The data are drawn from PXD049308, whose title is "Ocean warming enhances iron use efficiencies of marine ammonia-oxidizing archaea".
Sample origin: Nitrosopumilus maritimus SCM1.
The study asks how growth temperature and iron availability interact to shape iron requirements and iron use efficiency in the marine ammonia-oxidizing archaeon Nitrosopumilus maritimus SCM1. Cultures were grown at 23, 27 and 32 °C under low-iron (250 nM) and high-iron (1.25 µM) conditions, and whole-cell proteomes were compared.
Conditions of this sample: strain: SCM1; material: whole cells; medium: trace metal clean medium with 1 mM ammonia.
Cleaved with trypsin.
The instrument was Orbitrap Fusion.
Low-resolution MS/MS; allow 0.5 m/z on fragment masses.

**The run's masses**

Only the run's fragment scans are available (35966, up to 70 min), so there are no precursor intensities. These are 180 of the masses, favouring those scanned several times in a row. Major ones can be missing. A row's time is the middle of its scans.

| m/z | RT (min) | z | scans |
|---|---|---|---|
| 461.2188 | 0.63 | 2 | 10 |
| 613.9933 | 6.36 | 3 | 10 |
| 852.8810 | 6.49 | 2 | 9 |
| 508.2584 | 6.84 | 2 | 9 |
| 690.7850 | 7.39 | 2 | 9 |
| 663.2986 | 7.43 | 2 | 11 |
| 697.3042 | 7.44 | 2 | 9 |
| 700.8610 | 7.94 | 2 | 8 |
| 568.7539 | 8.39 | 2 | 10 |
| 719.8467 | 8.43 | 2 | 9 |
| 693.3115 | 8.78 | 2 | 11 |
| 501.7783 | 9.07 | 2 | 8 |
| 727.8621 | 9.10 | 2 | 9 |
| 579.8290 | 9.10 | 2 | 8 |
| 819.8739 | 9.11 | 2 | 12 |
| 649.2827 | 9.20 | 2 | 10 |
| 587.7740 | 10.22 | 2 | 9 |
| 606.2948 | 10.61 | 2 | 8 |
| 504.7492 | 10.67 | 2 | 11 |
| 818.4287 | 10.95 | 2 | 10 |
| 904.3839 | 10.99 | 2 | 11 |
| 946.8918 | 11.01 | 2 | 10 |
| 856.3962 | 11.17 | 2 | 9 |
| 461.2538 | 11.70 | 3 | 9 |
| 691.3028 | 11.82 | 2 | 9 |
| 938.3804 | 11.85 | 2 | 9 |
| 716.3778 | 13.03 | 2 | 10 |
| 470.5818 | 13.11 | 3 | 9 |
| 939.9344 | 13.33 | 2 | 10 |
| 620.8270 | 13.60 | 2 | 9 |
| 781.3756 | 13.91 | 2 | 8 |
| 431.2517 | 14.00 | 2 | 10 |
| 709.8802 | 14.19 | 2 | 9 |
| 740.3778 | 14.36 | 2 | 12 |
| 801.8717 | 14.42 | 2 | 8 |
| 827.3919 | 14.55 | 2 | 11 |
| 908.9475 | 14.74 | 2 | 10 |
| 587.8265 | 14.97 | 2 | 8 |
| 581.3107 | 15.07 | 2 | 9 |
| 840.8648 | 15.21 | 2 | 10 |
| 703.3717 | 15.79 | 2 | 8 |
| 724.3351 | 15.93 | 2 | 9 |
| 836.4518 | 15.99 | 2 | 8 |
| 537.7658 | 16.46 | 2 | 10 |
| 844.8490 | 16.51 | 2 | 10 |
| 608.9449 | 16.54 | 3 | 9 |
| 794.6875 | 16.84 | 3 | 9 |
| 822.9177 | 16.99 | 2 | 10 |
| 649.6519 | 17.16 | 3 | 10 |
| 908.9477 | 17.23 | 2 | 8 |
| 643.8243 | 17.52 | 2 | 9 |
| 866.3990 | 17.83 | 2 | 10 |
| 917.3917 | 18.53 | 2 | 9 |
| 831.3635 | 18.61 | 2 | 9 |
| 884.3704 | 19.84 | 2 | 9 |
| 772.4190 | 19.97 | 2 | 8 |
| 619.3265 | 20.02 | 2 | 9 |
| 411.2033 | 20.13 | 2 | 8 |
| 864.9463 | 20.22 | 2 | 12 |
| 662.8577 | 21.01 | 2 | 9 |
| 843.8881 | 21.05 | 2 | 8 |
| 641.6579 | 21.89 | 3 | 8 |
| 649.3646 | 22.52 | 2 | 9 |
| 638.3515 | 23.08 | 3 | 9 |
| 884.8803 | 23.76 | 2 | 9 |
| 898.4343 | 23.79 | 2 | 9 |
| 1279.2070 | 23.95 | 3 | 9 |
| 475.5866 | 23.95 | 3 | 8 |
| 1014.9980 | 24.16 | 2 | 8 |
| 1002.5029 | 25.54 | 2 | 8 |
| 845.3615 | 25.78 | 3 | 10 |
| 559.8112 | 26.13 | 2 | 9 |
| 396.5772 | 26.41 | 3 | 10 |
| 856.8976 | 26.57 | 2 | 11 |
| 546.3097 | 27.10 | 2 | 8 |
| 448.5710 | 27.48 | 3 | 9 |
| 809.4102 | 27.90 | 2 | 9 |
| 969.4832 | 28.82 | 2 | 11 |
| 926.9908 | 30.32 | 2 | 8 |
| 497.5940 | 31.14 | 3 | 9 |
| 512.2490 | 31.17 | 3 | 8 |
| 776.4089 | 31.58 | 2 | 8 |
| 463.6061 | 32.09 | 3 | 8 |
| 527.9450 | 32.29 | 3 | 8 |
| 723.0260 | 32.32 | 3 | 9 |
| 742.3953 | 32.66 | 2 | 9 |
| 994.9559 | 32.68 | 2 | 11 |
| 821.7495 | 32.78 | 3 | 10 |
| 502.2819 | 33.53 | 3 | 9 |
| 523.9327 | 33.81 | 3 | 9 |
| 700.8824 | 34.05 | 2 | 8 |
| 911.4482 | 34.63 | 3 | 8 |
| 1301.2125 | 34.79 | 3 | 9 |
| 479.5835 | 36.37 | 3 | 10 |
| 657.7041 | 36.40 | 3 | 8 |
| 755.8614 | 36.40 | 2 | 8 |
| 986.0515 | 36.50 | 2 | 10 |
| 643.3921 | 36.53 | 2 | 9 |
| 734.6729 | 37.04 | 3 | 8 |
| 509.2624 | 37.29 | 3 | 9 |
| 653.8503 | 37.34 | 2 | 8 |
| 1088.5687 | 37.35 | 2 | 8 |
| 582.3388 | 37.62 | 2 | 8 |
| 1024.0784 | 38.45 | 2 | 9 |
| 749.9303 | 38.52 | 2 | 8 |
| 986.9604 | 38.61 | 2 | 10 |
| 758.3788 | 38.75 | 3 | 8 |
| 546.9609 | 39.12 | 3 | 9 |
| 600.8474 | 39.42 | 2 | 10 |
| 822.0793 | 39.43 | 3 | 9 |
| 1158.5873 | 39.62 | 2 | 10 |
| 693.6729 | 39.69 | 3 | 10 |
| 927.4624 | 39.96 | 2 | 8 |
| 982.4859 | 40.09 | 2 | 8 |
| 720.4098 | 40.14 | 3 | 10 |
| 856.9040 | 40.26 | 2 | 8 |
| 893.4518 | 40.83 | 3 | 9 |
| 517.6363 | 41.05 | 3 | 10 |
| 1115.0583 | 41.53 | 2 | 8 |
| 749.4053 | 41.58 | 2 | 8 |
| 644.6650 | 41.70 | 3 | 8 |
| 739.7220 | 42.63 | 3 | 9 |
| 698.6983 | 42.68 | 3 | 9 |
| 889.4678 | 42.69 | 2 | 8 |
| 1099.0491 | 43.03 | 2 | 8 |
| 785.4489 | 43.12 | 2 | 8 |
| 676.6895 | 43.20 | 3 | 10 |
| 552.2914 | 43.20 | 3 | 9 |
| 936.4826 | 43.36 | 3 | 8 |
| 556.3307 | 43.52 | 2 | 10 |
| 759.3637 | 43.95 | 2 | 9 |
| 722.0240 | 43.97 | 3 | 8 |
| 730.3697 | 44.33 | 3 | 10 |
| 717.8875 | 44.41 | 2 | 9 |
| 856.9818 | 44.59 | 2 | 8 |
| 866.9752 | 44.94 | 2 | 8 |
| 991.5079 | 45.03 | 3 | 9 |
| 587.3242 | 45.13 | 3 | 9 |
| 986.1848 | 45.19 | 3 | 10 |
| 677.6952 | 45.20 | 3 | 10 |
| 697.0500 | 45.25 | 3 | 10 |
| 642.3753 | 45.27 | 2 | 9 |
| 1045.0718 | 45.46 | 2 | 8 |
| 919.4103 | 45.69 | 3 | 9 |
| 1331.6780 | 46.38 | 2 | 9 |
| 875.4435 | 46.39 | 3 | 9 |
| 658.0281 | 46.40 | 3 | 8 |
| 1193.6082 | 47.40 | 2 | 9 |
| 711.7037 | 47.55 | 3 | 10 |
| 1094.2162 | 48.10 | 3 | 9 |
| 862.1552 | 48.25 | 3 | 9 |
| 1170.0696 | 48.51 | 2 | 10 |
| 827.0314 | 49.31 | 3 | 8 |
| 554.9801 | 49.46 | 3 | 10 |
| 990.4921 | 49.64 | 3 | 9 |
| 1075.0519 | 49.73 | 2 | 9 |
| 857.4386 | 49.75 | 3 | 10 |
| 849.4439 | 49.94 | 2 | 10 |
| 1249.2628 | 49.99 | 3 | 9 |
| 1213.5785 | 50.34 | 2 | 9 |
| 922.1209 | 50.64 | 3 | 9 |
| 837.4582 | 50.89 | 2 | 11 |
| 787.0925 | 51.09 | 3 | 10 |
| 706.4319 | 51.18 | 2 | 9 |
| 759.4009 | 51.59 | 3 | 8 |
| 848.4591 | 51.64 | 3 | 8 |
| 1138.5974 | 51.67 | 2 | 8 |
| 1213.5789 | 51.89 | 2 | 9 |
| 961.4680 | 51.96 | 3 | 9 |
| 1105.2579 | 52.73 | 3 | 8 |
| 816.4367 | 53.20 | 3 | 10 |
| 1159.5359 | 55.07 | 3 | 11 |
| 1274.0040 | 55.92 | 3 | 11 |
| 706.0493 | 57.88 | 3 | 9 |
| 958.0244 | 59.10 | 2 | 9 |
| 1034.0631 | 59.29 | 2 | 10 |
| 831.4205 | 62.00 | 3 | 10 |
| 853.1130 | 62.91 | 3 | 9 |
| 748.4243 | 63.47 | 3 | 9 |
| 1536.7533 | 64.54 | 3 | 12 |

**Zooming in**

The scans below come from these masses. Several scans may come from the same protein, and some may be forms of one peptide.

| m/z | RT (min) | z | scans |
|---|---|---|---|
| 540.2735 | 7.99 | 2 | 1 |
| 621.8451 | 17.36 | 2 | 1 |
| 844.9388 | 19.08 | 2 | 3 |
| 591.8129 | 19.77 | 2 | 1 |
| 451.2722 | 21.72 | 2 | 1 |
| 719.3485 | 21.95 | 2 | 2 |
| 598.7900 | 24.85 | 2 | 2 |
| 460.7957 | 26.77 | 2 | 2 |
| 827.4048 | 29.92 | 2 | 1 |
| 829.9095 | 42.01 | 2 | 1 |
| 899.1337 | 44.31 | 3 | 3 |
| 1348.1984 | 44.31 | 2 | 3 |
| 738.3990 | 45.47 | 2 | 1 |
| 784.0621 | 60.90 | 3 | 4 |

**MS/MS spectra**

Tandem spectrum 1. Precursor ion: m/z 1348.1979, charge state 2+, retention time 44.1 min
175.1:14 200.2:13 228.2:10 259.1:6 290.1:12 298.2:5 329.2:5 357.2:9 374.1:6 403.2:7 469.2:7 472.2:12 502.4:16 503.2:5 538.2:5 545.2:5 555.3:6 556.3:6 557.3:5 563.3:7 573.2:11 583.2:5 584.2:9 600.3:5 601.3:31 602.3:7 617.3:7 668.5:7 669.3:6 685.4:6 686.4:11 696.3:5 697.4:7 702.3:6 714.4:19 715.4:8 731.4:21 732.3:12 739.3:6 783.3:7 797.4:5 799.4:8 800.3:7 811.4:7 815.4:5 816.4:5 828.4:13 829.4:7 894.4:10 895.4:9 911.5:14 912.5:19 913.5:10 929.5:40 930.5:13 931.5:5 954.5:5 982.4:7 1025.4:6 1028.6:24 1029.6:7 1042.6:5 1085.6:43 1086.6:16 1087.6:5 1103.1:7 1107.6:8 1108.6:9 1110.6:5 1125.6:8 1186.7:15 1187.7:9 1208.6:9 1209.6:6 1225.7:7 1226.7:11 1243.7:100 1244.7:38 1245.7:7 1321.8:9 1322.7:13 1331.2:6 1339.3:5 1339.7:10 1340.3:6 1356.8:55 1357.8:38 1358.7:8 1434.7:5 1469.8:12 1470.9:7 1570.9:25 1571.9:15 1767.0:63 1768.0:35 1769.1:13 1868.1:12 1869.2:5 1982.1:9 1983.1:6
Matched peaks: {"175.1": "y1", "290.1": "y2", "403.2": "y3", "502.4": "y4", "617.3": "y5", "731.4": "y6", "1028.6": "y9", "1085.6": "y10", "1186.7": "y11", "1243.7": "y12", "1356.8": "y13", "1469.8": "y14", "1570.9": "y15", "1767.0": "y17", "1868.1": "y18", "1982.1": "y19", "228.2": "b2", "357.2": "b3", "472.2": "b4", "601.3": "b5", "714.4": "b6", "828.4": "b7", "929.5": "b8", "1125.6": "b10", "1226.7": "b11", "600.3": "y5-NH3", "1225.7": "y12-H2O", "583.2": "b5-H2O", "584.2": "b5-NH3", "696.3": "b6-H2O", "697.4": "b6-NH3", "811.4": "b7-NH3", "911.5": "b8-H2O", "912.5": "b8-NH3", "1107.6": "b10-H2O", "1108.6": "b10-NH3", "1208.6": "b11-H2O", "1321.8": "b12-H2O", "1322.7": "b12-NH3", "1434.7": "b13-H2O", "200.2": "a2", "329.2": "a3", "573.2": "a5", "686.4": "a6", "1339.3": "precursor-H2O^2", "503.2": "y4 M+1", "602.3": "b5 M+1", "715.4": "b6 M+1", "732.3": "y6 M+1", "829.4": "b7 M+1", "930.5": "b8 M+1", "1029.6": "y9 M+1", "1086.6": "y10 M+1", "1187.7": "y11 M+1", "1244.7": "y12 M+1", "1357.8": "y13 M+1", "1470.9": "y14 M+1", "1571.9": "y15 M+1", "1768.0": "y17 M+1", "1869.2": "y18 M+1", "1983.1": "y19 M+1"}
Suggested sequence: NIEDELNTPVTIIGTGPTVNDVIDR (confident)
From: Adenylosuccinate synthetase (purA, A9A3Q4)

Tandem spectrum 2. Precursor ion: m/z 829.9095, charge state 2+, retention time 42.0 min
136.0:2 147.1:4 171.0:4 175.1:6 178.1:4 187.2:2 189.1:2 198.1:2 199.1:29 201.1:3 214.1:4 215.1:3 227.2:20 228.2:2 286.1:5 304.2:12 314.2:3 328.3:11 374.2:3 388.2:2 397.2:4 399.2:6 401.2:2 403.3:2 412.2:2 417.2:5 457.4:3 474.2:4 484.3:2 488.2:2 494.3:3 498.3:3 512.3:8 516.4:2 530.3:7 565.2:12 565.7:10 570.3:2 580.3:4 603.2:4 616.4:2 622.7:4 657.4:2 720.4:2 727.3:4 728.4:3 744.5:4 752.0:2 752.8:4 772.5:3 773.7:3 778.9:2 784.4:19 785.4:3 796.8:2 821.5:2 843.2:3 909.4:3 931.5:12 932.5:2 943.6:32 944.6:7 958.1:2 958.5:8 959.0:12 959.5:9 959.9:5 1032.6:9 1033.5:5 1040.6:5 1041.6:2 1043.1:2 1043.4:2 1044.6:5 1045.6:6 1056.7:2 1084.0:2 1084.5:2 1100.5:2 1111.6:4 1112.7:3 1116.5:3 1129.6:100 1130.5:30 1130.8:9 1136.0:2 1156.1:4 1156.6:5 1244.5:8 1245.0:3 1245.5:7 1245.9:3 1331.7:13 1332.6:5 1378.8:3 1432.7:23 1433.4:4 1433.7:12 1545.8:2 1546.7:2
Matched peaks: {"175.1": "y1", "304.2": "y2", "580.3": "y4", "727.3": "y5", "784.4": "y6", "931.5": "y7", "1032.6": "y8", "1129.6": "y9", "565.2": "y9^2", "1244.5": "y10", "1331.7": "y11", "1432.7": "y12", "1545.8": "y13", "227.2": "b2", "328.3": "b3", "530.3": "b5", "728.4": "b7", "932.5": "b9", "286.1": "y2-H2O", "1111.6": "y9-H2O", "397.2": "b4-H2O", "512.3": "b5-H2O", "199.1": "a2", "785.4": "y6 M+1", "1033.5": "y8 M+1", "1112.7": "y9-H2O M+1", "1130.5": "y9 M+1", "1332.6": "y11 M+1", "1546.7": "y13 M+1"}
Suggested sequence: ILTSDPTFGFFEER (confident)
From: Aminotransferase class I and II (Nmar_1557, A9A5X5)

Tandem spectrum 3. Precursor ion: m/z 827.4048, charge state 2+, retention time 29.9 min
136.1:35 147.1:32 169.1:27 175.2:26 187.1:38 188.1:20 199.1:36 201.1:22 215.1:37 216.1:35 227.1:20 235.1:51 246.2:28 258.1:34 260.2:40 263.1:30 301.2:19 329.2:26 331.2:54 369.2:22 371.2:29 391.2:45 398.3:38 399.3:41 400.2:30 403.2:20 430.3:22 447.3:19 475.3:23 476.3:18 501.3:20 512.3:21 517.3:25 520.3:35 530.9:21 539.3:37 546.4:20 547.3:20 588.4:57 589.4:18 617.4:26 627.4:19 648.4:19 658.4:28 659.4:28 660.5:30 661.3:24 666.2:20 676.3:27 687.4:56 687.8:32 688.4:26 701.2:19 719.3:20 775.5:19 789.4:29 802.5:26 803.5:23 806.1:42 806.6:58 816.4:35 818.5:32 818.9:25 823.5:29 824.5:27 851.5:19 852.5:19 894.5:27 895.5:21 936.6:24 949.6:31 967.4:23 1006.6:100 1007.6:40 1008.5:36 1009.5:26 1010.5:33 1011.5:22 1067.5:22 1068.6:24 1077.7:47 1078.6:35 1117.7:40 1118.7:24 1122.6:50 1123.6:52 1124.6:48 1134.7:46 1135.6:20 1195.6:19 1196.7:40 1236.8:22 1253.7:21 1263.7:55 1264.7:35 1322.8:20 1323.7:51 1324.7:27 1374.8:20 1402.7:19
Matched peaks: {"147.1": "y1", "260.2": "y2", "331.2": "y3", "430.3": "y4", "501.3": "y5", "588.4": "y6", "687.4": "y7", "802.5": "y8", "949.6": "y9", "1006.6": "y10", "1134.7": "y11", "1263.7": "y12", "263.1": "b2", "391.2": "b3", "520.3": "b4", "648.4": "b5", "967.4": "b8", "1323.7": "b12", "235.1": "a2", "818.5": "precursor-H2O^2", "589.4": "y6 M+1", "1007.6": "y10 M+1", "1135.6": "y11 M+1", "1264.7": "y12 M+1", "1324.7": "b12 M+1"}
Suggested sequence: MMQEQGFDVSAVAIK (confident)
From: tRNA (5-methylaminomethyl-2-thiouridylate)-methyltransferase (Nmar_1725, A9A2U4)

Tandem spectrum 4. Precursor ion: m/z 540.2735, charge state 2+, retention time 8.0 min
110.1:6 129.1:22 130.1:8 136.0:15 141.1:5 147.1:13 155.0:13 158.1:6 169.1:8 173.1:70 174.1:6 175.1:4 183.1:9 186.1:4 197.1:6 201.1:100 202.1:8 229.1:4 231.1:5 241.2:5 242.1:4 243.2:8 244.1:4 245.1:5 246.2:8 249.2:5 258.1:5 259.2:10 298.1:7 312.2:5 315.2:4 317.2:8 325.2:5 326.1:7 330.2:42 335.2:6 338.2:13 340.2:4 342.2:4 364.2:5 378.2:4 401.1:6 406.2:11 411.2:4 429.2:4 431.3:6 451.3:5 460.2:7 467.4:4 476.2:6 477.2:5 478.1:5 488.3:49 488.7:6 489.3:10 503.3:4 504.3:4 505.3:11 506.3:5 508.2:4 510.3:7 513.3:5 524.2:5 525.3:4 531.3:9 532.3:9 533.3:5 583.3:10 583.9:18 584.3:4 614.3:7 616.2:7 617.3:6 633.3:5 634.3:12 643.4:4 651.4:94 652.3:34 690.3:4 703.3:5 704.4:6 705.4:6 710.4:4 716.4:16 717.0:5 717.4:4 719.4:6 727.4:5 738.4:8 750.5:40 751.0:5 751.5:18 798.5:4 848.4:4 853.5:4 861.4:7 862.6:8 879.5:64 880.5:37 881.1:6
Matched peaks: {"147.1": "y1", "246.2": "y2", "317.2": "y3", "431.3": "y4", "488.3": "y5", "651.4": "y6", "750.5": "y7", "879.5": "y8", "201.1": "b2", "330.2": "b3", "429.2": "b4", "129.1": "y1-H2O", "862.6": "y8-NH3", "183.1": "b2-H2O", "312.2": "b3-H2O", "411.2": "b4-H2O", "173.1": "a2", "531.3": "precursor-H2O^2", "136.0": "immonium Y", "652.3": "y6 M+1", "880.5": "y8 M+1"}
Suggested sequence: AEEVYGNAVK (confident)
From: 2-hydroxy-3-oxopropionate reductase (Nmar_0635, A9A3A2)

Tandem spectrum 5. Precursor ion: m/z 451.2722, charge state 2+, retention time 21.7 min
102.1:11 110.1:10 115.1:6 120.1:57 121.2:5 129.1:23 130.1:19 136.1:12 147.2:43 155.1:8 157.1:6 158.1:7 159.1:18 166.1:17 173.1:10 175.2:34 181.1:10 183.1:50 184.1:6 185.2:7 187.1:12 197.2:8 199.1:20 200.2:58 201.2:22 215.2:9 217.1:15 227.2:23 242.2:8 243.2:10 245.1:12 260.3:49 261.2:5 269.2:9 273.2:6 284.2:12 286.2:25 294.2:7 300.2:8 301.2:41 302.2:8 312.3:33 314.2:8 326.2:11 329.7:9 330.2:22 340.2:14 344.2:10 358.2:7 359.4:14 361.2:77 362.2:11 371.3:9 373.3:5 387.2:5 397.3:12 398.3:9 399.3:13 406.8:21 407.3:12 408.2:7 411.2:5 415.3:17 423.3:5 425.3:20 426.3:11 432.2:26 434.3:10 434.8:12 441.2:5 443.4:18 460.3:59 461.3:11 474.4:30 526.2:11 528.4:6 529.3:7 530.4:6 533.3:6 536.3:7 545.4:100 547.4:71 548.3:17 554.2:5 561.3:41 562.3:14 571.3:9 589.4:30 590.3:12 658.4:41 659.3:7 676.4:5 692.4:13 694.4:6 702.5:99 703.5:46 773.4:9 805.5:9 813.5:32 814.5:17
Matched peaks: {"147.2": "y1", "260.3": "y2", "373.3": "y3", "460.3": "y4", "589.4": "y5", "702.5": "y6", "200.2": "b2", "529.3": "b5", "129.1": "y1-H2O", "242.2": "y2-H2O", "243.2": "y2-NH3", "183.1": "b2-NH3", "425.3": "b4-NH3", "461.3": "y4 M+1", "590.3": "y5 M+1", "703.5": "y6 M+1"}
Suggested sequence: AQLESLIK (confident)
From: Aminotransferase class I and II (Nmar_1557, A9A5X5)

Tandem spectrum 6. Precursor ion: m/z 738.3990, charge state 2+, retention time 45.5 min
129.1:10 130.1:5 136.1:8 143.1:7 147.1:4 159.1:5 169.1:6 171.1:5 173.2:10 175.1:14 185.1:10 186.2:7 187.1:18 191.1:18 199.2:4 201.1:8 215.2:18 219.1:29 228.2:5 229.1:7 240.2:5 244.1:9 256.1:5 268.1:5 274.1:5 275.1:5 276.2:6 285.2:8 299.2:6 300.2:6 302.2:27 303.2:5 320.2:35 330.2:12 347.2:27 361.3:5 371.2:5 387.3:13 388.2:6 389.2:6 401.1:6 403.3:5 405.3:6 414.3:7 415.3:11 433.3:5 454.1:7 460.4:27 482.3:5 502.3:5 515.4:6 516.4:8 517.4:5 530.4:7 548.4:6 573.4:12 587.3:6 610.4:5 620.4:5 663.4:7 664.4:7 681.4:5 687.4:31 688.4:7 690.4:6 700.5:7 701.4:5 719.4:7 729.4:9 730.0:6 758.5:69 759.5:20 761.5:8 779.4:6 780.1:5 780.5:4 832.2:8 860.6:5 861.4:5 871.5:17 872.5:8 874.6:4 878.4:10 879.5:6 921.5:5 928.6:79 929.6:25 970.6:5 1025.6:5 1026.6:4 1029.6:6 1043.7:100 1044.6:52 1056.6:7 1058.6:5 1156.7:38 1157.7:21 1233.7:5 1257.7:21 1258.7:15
Matched peaks: {"175.1": "y1", "347.2": "y3", "460.4": "y4", "573.4": "y5", "687.4": "y6", "758.5": "y7", "871.5": "y8", "928.6": "y9", "1043.7": "y10", "1156.7": "y11", "1257.7": "y12", "219.1": "b2", "320.2": "b3", "433.3": "b4", "548.4": "b5", "330.2": "y3-NH3", "1025.6": "y10-H2O", "201.1": "b2-H2O", "302.2": "b3-H2O", "415.3": "b4-H2O", "530.4": "b5-H2O", "587.3": "b6-H2O", "700.5": "b7-H2O", "191.1": "a2", "405.3": "a4", "690.4": "a7", "761.5": "a8", "729.4": "precursor-H2O^2", "688.4": "y6 M+1", "759.5": "y7 M+1", "872.5": "y8 M+1", "929.6": "y9 M+1", "1044.6": "y10 M+1", "1157.7": "y11 M+1", "1258.7": "y12 M+1"}
Suggested sequence: FATLDGLANIIGDR (confident)
From: Uncharacterized protein (Nmar_0143, A9A1S2)

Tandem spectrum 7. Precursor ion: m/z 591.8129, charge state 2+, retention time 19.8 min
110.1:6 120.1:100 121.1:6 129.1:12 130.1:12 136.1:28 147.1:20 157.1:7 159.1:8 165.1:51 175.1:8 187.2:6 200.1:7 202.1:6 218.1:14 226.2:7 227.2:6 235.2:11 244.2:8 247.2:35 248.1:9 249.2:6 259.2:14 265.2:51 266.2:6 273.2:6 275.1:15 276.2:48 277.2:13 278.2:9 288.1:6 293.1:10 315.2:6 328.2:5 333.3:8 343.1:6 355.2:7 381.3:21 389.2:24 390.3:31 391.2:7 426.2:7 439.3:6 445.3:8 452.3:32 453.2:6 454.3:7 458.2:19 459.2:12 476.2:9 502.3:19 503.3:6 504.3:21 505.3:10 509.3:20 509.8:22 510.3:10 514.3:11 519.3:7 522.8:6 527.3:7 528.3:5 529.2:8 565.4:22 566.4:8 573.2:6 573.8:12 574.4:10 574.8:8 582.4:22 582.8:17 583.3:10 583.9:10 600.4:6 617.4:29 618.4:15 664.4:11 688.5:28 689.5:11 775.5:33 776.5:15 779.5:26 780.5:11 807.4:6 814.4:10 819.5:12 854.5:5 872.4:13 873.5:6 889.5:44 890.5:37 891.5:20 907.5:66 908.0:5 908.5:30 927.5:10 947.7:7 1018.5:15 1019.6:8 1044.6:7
Matched peaks: {"147.1": "y1", "218.1": "y2", "381.3": "y3", "452.3": "y4", "565.4": "y5", "664.4": "y6", "779.5": "y7", "390.3": "y7^2", "907.5": "y8", "454.3": "y8^2", "276.2": "b2", "519.3": "b4", "129.1": "y1-H2O", "200.1": "y2-H2O", "259.2": "b2-NH3", "502.3": "b4-NH3", "600.4": "b5-H2O", "1018.5": "b9-H2O or y9-NH3", "582.8": "precursor-H2O^2", "136.1": "immonium Y", "453.2": "y4 M+1", "503.3": "b4-NH3 M+1", "566.4": "y5 M+1", "780.5": "y7 M+1"}
Suggested sequence: FQQDVIAYAK (confident)
From: Aminotransferase class I and II (Nmar_1557, A9A5X5)

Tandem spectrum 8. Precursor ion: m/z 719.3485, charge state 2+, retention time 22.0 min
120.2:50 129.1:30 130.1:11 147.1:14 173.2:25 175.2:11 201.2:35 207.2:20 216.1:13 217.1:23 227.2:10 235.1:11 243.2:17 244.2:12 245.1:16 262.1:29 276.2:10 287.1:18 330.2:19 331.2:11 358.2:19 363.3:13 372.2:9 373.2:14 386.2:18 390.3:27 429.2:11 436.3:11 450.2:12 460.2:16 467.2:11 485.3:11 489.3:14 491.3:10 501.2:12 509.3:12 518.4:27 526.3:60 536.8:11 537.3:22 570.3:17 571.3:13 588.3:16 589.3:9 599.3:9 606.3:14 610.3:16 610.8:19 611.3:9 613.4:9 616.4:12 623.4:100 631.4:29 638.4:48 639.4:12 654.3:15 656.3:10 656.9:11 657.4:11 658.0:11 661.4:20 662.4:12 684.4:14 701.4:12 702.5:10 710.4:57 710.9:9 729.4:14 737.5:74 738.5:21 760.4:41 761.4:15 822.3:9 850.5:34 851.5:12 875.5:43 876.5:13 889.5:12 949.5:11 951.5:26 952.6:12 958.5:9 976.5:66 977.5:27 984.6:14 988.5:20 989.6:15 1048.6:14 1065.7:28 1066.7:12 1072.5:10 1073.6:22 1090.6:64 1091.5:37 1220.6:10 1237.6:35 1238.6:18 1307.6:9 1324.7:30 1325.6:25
Matched peaks: {"147.1": "y1", "276.2": "y2", "390.3": "y3", "518.4": "y4", "631.4": "y5", "760.4": "y6", "875.5": "y7", "976.5": "y8", "1090.6": "y9", "1237.6": "y10", "1324.7": "y11", "201.2": "b2", "1048.6": "b9", "129.1": "y1-H2O", "373.2": "y3-NH3", "501.2": "y4-NH3", "613.4": "y5-H2O", "958.5": "y8-H2O", "1072.5": "y9-H2O", "1073.6": "y9-NH3", "1220.6": "y10-NH3", "1307.6": "y11-NH3", "330.2": "b3-H2O", "661.4": "b6-NH3", "173.2": "a2", "710.4": "precursor-H2O^2", "120.2": "immonium F", "662.4": "b6-NH3 M+1", "761.4": "y6 M+1", "876.5": "y7 M+1", "977.5": "y8 M+1", "1091.5": "y9 M+1", "1238.6": "y10 M+1", "1325.6": "y11 M+1"}
Suggested sequence: ISFNTDELQNEK (confident)
From: Uncharacterized protein (Nmar_0143, A9A1S2)

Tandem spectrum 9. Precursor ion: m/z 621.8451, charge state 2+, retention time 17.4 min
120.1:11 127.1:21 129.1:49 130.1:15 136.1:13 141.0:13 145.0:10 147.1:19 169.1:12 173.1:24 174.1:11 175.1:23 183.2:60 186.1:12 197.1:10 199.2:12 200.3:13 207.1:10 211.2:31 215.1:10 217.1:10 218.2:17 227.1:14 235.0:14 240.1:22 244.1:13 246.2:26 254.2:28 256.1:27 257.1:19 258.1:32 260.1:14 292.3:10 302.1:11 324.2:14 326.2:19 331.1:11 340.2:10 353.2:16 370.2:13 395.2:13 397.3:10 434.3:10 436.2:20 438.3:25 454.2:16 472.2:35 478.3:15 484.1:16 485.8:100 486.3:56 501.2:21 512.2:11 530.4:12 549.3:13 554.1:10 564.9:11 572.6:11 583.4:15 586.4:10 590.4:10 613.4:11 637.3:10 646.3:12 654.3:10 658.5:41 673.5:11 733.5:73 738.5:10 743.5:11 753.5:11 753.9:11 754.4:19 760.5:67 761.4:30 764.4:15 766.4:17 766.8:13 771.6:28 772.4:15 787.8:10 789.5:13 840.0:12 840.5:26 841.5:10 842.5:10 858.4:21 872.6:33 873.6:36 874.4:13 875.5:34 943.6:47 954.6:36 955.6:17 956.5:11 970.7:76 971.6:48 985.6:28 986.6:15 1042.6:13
Matched peaks: {"175.1": "y1", "530.4": "y4", "658.5": "y5", "771.6": "y6", "872.6": "y7", "985.6": "y8", "258.1": "b2", "472.2": "b4", "240.1": "b2-H2O", "353.2": "b3-H2O", "454.2": "b4-H2O", "772.4": "y6 M+1", "986.6": "y8 M+1"}
Suggested sequence: EQLTIQQNLR (probable)
From: histidine kinase (Nmar_1299, A9A1L6)

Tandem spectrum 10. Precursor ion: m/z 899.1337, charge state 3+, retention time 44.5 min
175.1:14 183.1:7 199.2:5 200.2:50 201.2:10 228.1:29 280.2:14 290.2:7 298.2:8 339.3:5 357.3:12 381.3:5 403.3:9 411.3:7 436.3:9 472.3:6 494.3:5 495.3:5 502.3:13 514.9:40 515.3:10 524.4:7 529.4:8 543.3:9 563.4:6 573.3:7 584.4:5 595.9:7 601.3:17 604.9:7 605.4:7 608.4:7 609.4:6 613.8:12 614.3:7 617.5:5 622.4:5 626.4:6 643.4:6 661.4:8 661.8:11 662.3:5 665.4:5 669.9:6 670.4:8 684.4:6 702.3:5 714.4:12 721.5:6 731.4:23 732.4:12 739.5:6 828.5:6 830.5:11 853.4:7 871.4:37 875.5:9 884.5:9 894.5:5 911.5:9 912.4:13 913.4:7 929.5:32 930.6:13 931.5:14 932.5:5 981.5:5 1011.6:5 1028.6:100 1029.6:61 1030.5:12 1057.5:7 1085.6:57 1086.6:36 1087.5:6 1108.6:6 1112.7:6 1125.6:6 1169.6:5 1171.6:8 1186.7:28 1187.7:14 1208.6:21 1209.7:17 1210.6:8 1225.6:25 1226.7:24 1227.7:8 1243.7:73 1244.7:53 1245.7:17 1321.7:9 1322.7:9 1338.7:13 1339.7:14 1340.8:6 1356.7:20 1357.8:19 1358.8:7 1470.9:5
Same neutral mass as scan 1, at another charge and at about the same time. Recurring here: scan 1's y4, y5, y6, y9, y10, y11, y12 and y13.
Matched peaks: {"175.1": "y1", "290.2": "y2", "403.3": "y3", "502.3": "y4", "617.5": "y5", "731.4": "y6", "830.5": "y7", "931.5": "y8", "1028.6": "y9", "514.9": "y9^2", "1085.6": "y10", "543.3": "y10^2", "1186.7": "y11", "1243.7": "y12", "622.4": "y12^2", "1356.7": "y13", "884.5": "y17^2", "1112.7": "y21^2", "228.1": "b2", "357.3": "b3", "472.3": "b4", "601.3": "b5", "714.4": "b6", "828.5": "b7", "929.5": "b8", "1125.6": "b10", "1339.7": "b12", "1011.6": "y9-NH3", "1169.6": "y11-NH3", "1338.7": "y13-H2O", "339.3": "b3-H2O", "911.5": "b8-H2O", "912.4": "b8-NH3", "1108.6": "b10-NH3", "1208.6": "b11-H2O", "661.4": "b12-H2O^2", "200.2": "a2", "573.3": "a5", "1225.6": "y12-H2O or y23-H2O^2", "732.4": "y6 M+1", "930.6": "b8 M+1", "932.5": "y8 M+1", "1029.6": "y9 M+1", "1086.6": "y10 M+1", "1187.7": "y11 M+1", "1244.7": "y12 M+1", "1340.8": "b12 M+1", "1357.8": "y13 M+1"}
Suggested sequence: NIEDELNTPVTIIGTGPTVNDVIDR (confident)
From: Adenylosuccinate synthetase (purA, A9A3Q4)

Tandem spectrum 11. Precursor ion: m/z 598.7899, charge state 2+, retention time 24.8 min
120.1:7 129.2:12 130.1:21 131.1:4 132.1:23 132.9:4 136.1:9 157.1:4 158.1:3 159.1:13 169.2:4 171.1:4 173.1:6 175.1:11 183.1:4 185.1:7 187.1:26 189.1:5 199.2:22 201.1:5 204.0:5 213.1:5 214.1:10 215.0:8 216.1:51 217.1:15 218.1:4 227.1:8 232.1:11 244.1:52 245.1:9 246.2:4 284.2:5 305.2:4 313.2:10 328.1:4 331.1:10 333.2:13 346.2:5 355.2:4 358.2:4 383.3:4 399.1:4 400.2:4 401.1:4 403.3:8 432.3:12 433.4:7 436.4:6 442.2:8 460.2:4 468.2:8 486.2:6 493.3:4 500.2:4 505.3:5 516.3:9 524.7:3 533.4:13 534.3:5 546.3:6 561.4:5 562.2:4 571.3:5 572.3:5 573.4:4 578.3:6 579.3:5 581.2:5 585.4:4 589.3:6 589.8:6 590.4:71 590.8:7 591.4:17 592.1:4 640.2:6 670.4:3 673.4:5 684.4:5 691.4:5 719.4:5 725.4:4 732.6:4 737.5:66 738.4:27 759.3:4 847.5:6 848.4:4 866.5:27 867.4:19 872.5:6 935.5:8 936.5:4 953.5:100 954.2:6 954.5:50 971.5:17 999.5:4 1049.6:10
Matched peaks: {"175.1": "y1", "232.1": "y2", "333.2": "y3", "432.3": "y4", "533.4": "y5", "590.4": "y6", "737.5": "y7", "866.5": "y8", "953.5": "y9", "244.1": "b2", "331.1": "b3", "460.2": "b4", "157.1": "y1-H2O", "214.1": "y2-H2O", "516.3": "y5-NH3", "572.3": "y6-H2O", "719.4": "y7-H2O", "935.5": "y9-H2O", "468.2": "y9-H2O^2", "227.1": "b2-NH3", "313.2": "b3-H2O", "442.2": "b4-H2O", "589.3": "b5-H2O", "216.1": "a2", "120.1": "immonium F", "159.1": "immonium W", "534.3": "y5 M+1", "738.4": "y7 M+1", "867.4": "y8 M+1"}
Suggested sequence: GWSEFGTVTGR (confident)
From: Adenylosuccinate synthetase (purA, A9A3Q4)

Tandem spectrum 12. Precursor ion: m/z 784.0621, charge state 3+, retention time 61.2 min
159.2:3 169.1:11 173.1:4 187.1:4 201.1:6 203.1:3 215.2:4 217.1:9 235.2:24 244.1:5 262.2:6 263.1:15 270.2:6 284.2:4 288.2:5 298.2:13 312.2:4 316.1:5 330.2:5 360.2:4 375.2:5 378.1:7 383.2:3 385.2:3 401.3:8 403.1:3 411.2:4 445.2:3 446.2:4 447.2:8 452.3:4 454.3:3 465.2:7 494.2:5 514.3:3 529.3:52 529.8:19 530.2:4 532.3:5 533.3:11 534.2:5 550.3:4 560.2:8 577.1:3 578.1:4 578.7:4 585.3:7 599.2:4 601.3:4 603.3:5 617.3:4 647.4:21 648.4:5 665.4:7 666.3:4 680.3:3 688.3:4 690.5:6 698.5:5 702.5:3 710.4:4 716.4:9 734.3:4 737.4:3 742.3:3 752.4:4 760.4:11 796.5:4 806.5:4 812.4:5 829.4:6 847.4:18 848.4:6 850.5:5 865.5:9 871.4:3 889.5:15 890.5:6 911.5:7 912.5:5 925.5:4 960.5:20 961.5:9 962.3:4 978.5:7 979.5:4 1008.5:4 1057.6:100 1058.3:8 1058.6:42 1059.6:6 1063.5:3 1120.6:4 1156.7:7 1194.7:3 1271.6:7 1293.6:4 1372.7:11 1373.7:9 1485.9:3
Matched peaks: {"262.2": "y2", "375.2": "y3", "446.2": "y4", "533.3": "y5", "647.4": "y6", "760.4": "y7", "889.5": "y8", "960.5": "y9", "1057.6": "y10", "529.3": "y10^2", "1156.7": "y11", "1271.6": "y12", "1372.7": "y13", "1485.9": "y14", "263.1": "b2", "378.1": "b3", "465.2": "b4", "665.4": "b6", "752.4": "b7", "865.5": "b8", "978.5": "b9", "1194.7": "b11", "1293.6": "b12", "244.1": "y2-H2O", "871.4": "y8-H2O", "447.2": "b4-H2O", "560.2": "b5-H2O", "847.4": "b8-H2O", "235.2": "a2", "534.2": "y5 M+1", "648.4": "y6 M+1", "666.3": "b6 M+1", "848.4": "b8-H2O M+1", "890.5": "y8 M+1", "961.5": "y9 M+1", "1373.7": "y13 M+1"}
Suggested sequence: DFDSLSSIITDVPAEINSAIDK (confident)
From: Adenylosuccinate synthetase (purA, A9A3Q4)

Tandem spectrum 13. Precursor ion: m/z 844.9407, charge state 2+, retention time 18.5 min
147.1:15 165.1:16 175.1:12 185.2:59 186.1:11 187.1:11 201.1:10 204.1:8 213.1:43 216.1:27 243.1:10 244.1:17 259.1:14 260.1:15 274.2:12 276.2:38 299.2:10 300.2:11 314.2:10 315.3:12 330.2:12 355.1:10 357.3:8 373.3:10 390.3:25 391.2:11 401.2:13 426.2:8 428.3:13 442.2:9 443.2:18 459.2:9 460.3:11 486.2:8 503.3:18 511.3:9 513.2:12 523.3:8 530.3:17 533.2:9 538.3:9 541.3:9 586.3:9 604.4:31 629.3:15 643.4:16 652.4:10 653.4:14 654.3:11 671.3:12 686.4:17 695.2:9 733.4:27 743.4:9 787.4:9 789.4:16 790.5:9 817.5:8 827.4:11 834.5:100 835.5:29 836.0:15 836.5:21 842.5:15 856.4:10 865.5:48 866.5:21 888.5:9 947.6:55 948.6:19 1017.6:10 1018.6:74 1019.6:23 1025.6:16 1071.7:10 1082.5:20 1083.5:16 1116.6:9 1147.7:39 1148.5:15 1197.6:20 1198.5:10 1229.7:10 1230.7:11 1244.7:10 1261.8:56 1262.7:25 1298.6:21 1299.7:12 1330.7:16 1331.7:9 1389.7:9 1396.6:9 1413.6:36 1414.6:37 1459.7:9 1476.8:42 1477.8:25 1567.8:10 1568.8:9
Matched peaks: {"147.1": "y1", "276.2": "y2", "390.3": "y3", "503.3": "y4", "604.4": "y5", "733.4": "y6", "834.5": "y7", "947.6": "y8", "1018.6": "y9", "1147.7": "y10", "1261.8": "y11", "1389.7": "y12", "1476.8": "y13", "213.1": "b2", "300.2": "b3", "428.3": "b4", "671.3": "b6", "586.3": "y5-H2O", "817.5": "y7-NH3", "1459.7": "y13-NH3", "653.4": "b6-H2O", "185.2": "a2", "643.4": "a6", "836.0": "precursor-H2O^2", "835.5": "y7 M+1", "948.6": "y8 M+1", "1019.6": "y9 M+1", "1148.5": "y10 M+1", "1262.7": "y11 M+1", "1477.8": "y13 M+1"}
Suggested sequence: IVSQNEAITETINEK (confident)
From: Tetratricopeptide TPR_2 repeat protein (Nmar_0351, A9A463)

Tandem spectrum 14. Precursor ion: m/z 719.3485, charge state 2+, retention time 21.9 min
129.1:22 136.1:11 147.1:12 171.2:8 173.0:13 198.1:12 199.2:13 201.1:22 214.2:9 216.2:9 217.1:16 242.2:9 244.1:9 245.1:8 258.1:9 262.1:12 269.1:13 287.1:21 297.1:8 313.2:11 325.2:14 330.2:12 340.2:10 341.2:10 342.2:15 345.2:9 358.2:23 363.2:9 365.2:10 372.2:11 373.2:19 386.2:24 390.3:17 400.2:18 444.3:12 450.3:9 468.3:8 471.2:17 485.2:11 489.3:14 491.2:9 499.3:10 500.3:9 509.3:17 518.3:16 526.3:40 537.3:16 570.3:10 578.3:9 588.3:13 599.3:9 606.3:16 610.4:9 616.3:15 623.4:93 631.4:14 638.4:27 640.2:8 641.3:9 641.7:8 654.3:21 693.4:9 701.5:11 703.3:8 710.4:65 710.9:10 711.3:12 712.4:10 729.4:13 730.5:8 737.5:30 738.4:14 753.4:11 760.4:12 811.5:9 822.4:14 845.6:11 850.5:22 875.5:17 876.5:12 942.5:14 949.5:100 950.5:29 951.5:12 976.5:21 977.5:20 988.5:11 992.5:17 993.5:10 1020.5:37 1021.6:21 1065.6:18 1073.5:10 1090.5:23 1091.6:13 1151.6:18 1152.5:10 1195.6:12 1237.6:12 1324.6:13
Same precursor as scan 8 and at about the same time. Recurring here: that scan's y4, y5, y6, y7, y8, y9, y10 and y11.
Matched peaks: {"147.1": "y1", "390.3": "y3", "518.3": "y4", "631.4": "y5", "760.4": "y6", "875.5": "y7", "976.5": "y8", "1090.5": "y9", "1237.6": "y10", "1324.6": "y11", "201.1": "b2", "129.1": "y1-H2O", "258.1": "y2-H2O", "373.2": "y3-NH3", "330.2": "b3-H2O", "444.3": "b4-H2O", "173.0": "a2", "1020.5": "a9", "710.4": "precursor-H2O^2", "876.5": "y7 M+1", "1091.6": "y9 M+1"}
Suggested sequence: ISFNTDELQNEK (confident)
From: Uncharacterized protein (Nmar_0143, A9A1S2)

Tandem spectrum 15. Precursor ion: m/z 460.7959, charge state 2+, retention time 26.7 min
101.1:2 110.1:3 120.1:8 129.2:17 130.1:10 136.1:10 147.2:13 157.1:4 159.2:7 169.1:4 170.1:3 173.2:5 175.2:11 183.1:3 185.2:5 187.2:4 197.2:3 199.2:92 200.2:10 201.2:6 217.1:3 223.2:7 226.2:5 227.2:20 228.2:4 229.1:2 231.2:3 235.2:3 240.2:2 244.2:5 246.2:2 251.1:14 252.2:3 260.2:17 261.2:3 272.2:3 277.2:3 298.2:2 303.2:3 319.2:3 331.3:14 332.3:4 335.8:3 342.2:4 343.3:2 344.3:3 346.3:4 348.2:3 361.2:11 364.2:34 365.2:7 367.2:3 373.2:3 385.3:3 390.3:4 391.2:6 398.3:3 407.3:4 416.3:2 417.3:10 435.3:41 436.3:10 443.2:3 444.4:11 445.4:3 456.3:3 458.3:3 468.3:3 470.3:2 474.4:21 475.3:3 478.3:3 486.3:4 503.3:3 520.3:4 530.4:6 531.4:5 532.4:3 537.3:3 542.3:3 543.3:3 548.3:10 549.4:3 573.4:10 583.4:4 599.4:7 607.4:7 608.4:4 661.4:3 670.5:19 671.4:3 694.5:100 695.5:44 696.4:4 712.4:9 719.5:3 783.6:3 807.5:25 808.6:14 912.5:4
Matched peaks: {"147.2": "y1", "260.2": "y2", "331.3": "y3", "444.4": "y4", "607.4": "y5", "694.5": "y6", "807.5": "y7", "227.2": "b2", "661.4": "b6", "129.2": "y1-H2O", "199.2": "a2", "136.1": "immonium Y", "445.4": "y4 M+1", "695.5": "y6 M+1", "808.6": "y7 M+1"}
Suggested sequence: IISYLAIK (confident)
From: Adenylosuccinate synthetase (purA, A9A3Q4)

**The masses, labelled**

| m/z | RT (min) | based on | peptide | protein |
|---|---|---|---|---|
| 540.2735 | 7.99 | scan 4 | AEEVYGNAVK | 2-hydroxy-3-oxopropionate reductase (A9A3A2) |
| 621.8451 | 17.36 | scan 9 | EQLTIQQNLR | histidine kinase (A9A1L6) |
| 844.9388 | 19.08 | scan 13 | IVSQNEAITETINEK | Tetratricopeptide TPR_2 repeat protein (A9A463) |
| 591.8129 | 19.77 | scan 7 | FQQDVIAYAK | Aminotransferase class I and II (A9A5X5) |
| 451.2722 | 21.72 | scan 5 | AQLESLIK | Aminotransferase class I and II (A9A5X5) |
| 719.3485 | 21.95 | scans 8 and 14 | ISFNTDELQNEK | Uncharacterized protein (A9A1S2) |
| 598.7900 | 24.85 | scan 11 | GWSEFGTVTGR | purA |
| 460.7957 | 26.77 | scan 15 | IISYLAIK | purA |
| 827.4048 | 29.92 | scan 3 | MMQEQGFDVSAVAIK | tRNA (5-methylaminomethyl-2-thiouridylate)-methyltransferase (A9A2U4) |
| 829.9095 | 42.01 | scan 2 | ILTSDPTFGFFEER | Aminotransferase class I and II (A9A5X5) |
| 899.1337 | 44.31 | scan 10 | NIEDELNTPVTIIGTGPTVNDVIDR | purA |
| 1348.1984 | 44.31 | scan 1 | NIEDELNTPVTIIGTGPTVNDVIDR | purA |
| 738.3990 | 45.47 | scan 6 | FATLDGLANIIGDR | Uncharacterized protein (A9A1S2) |
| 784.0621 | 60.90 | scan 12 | DFDSLSSIITDVPAEINSAIDK | purA |

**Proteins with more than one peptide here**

- Scans 1, 10, 11, 12 and 15: 4 peptides of Adenylosuccinate synthetase (purA, A9A3Q4). These scans cover residues 19-26, 144-165, 242-252 and 307-331 of its 333 residues.
- Scans 2, 5 and 7: 3 peptides of Aminotransferase class I and II (Nmar_1557, A9A5X5). These scans cover residues 43-52, 107-120 and 170-177 of its 356 residues.
- Scans 6, 8 and 14: 2 peptides of Uncharacterized protein (Nmar_0143, A9A1S2). These scans cover residues 51-76 of its 81 residues.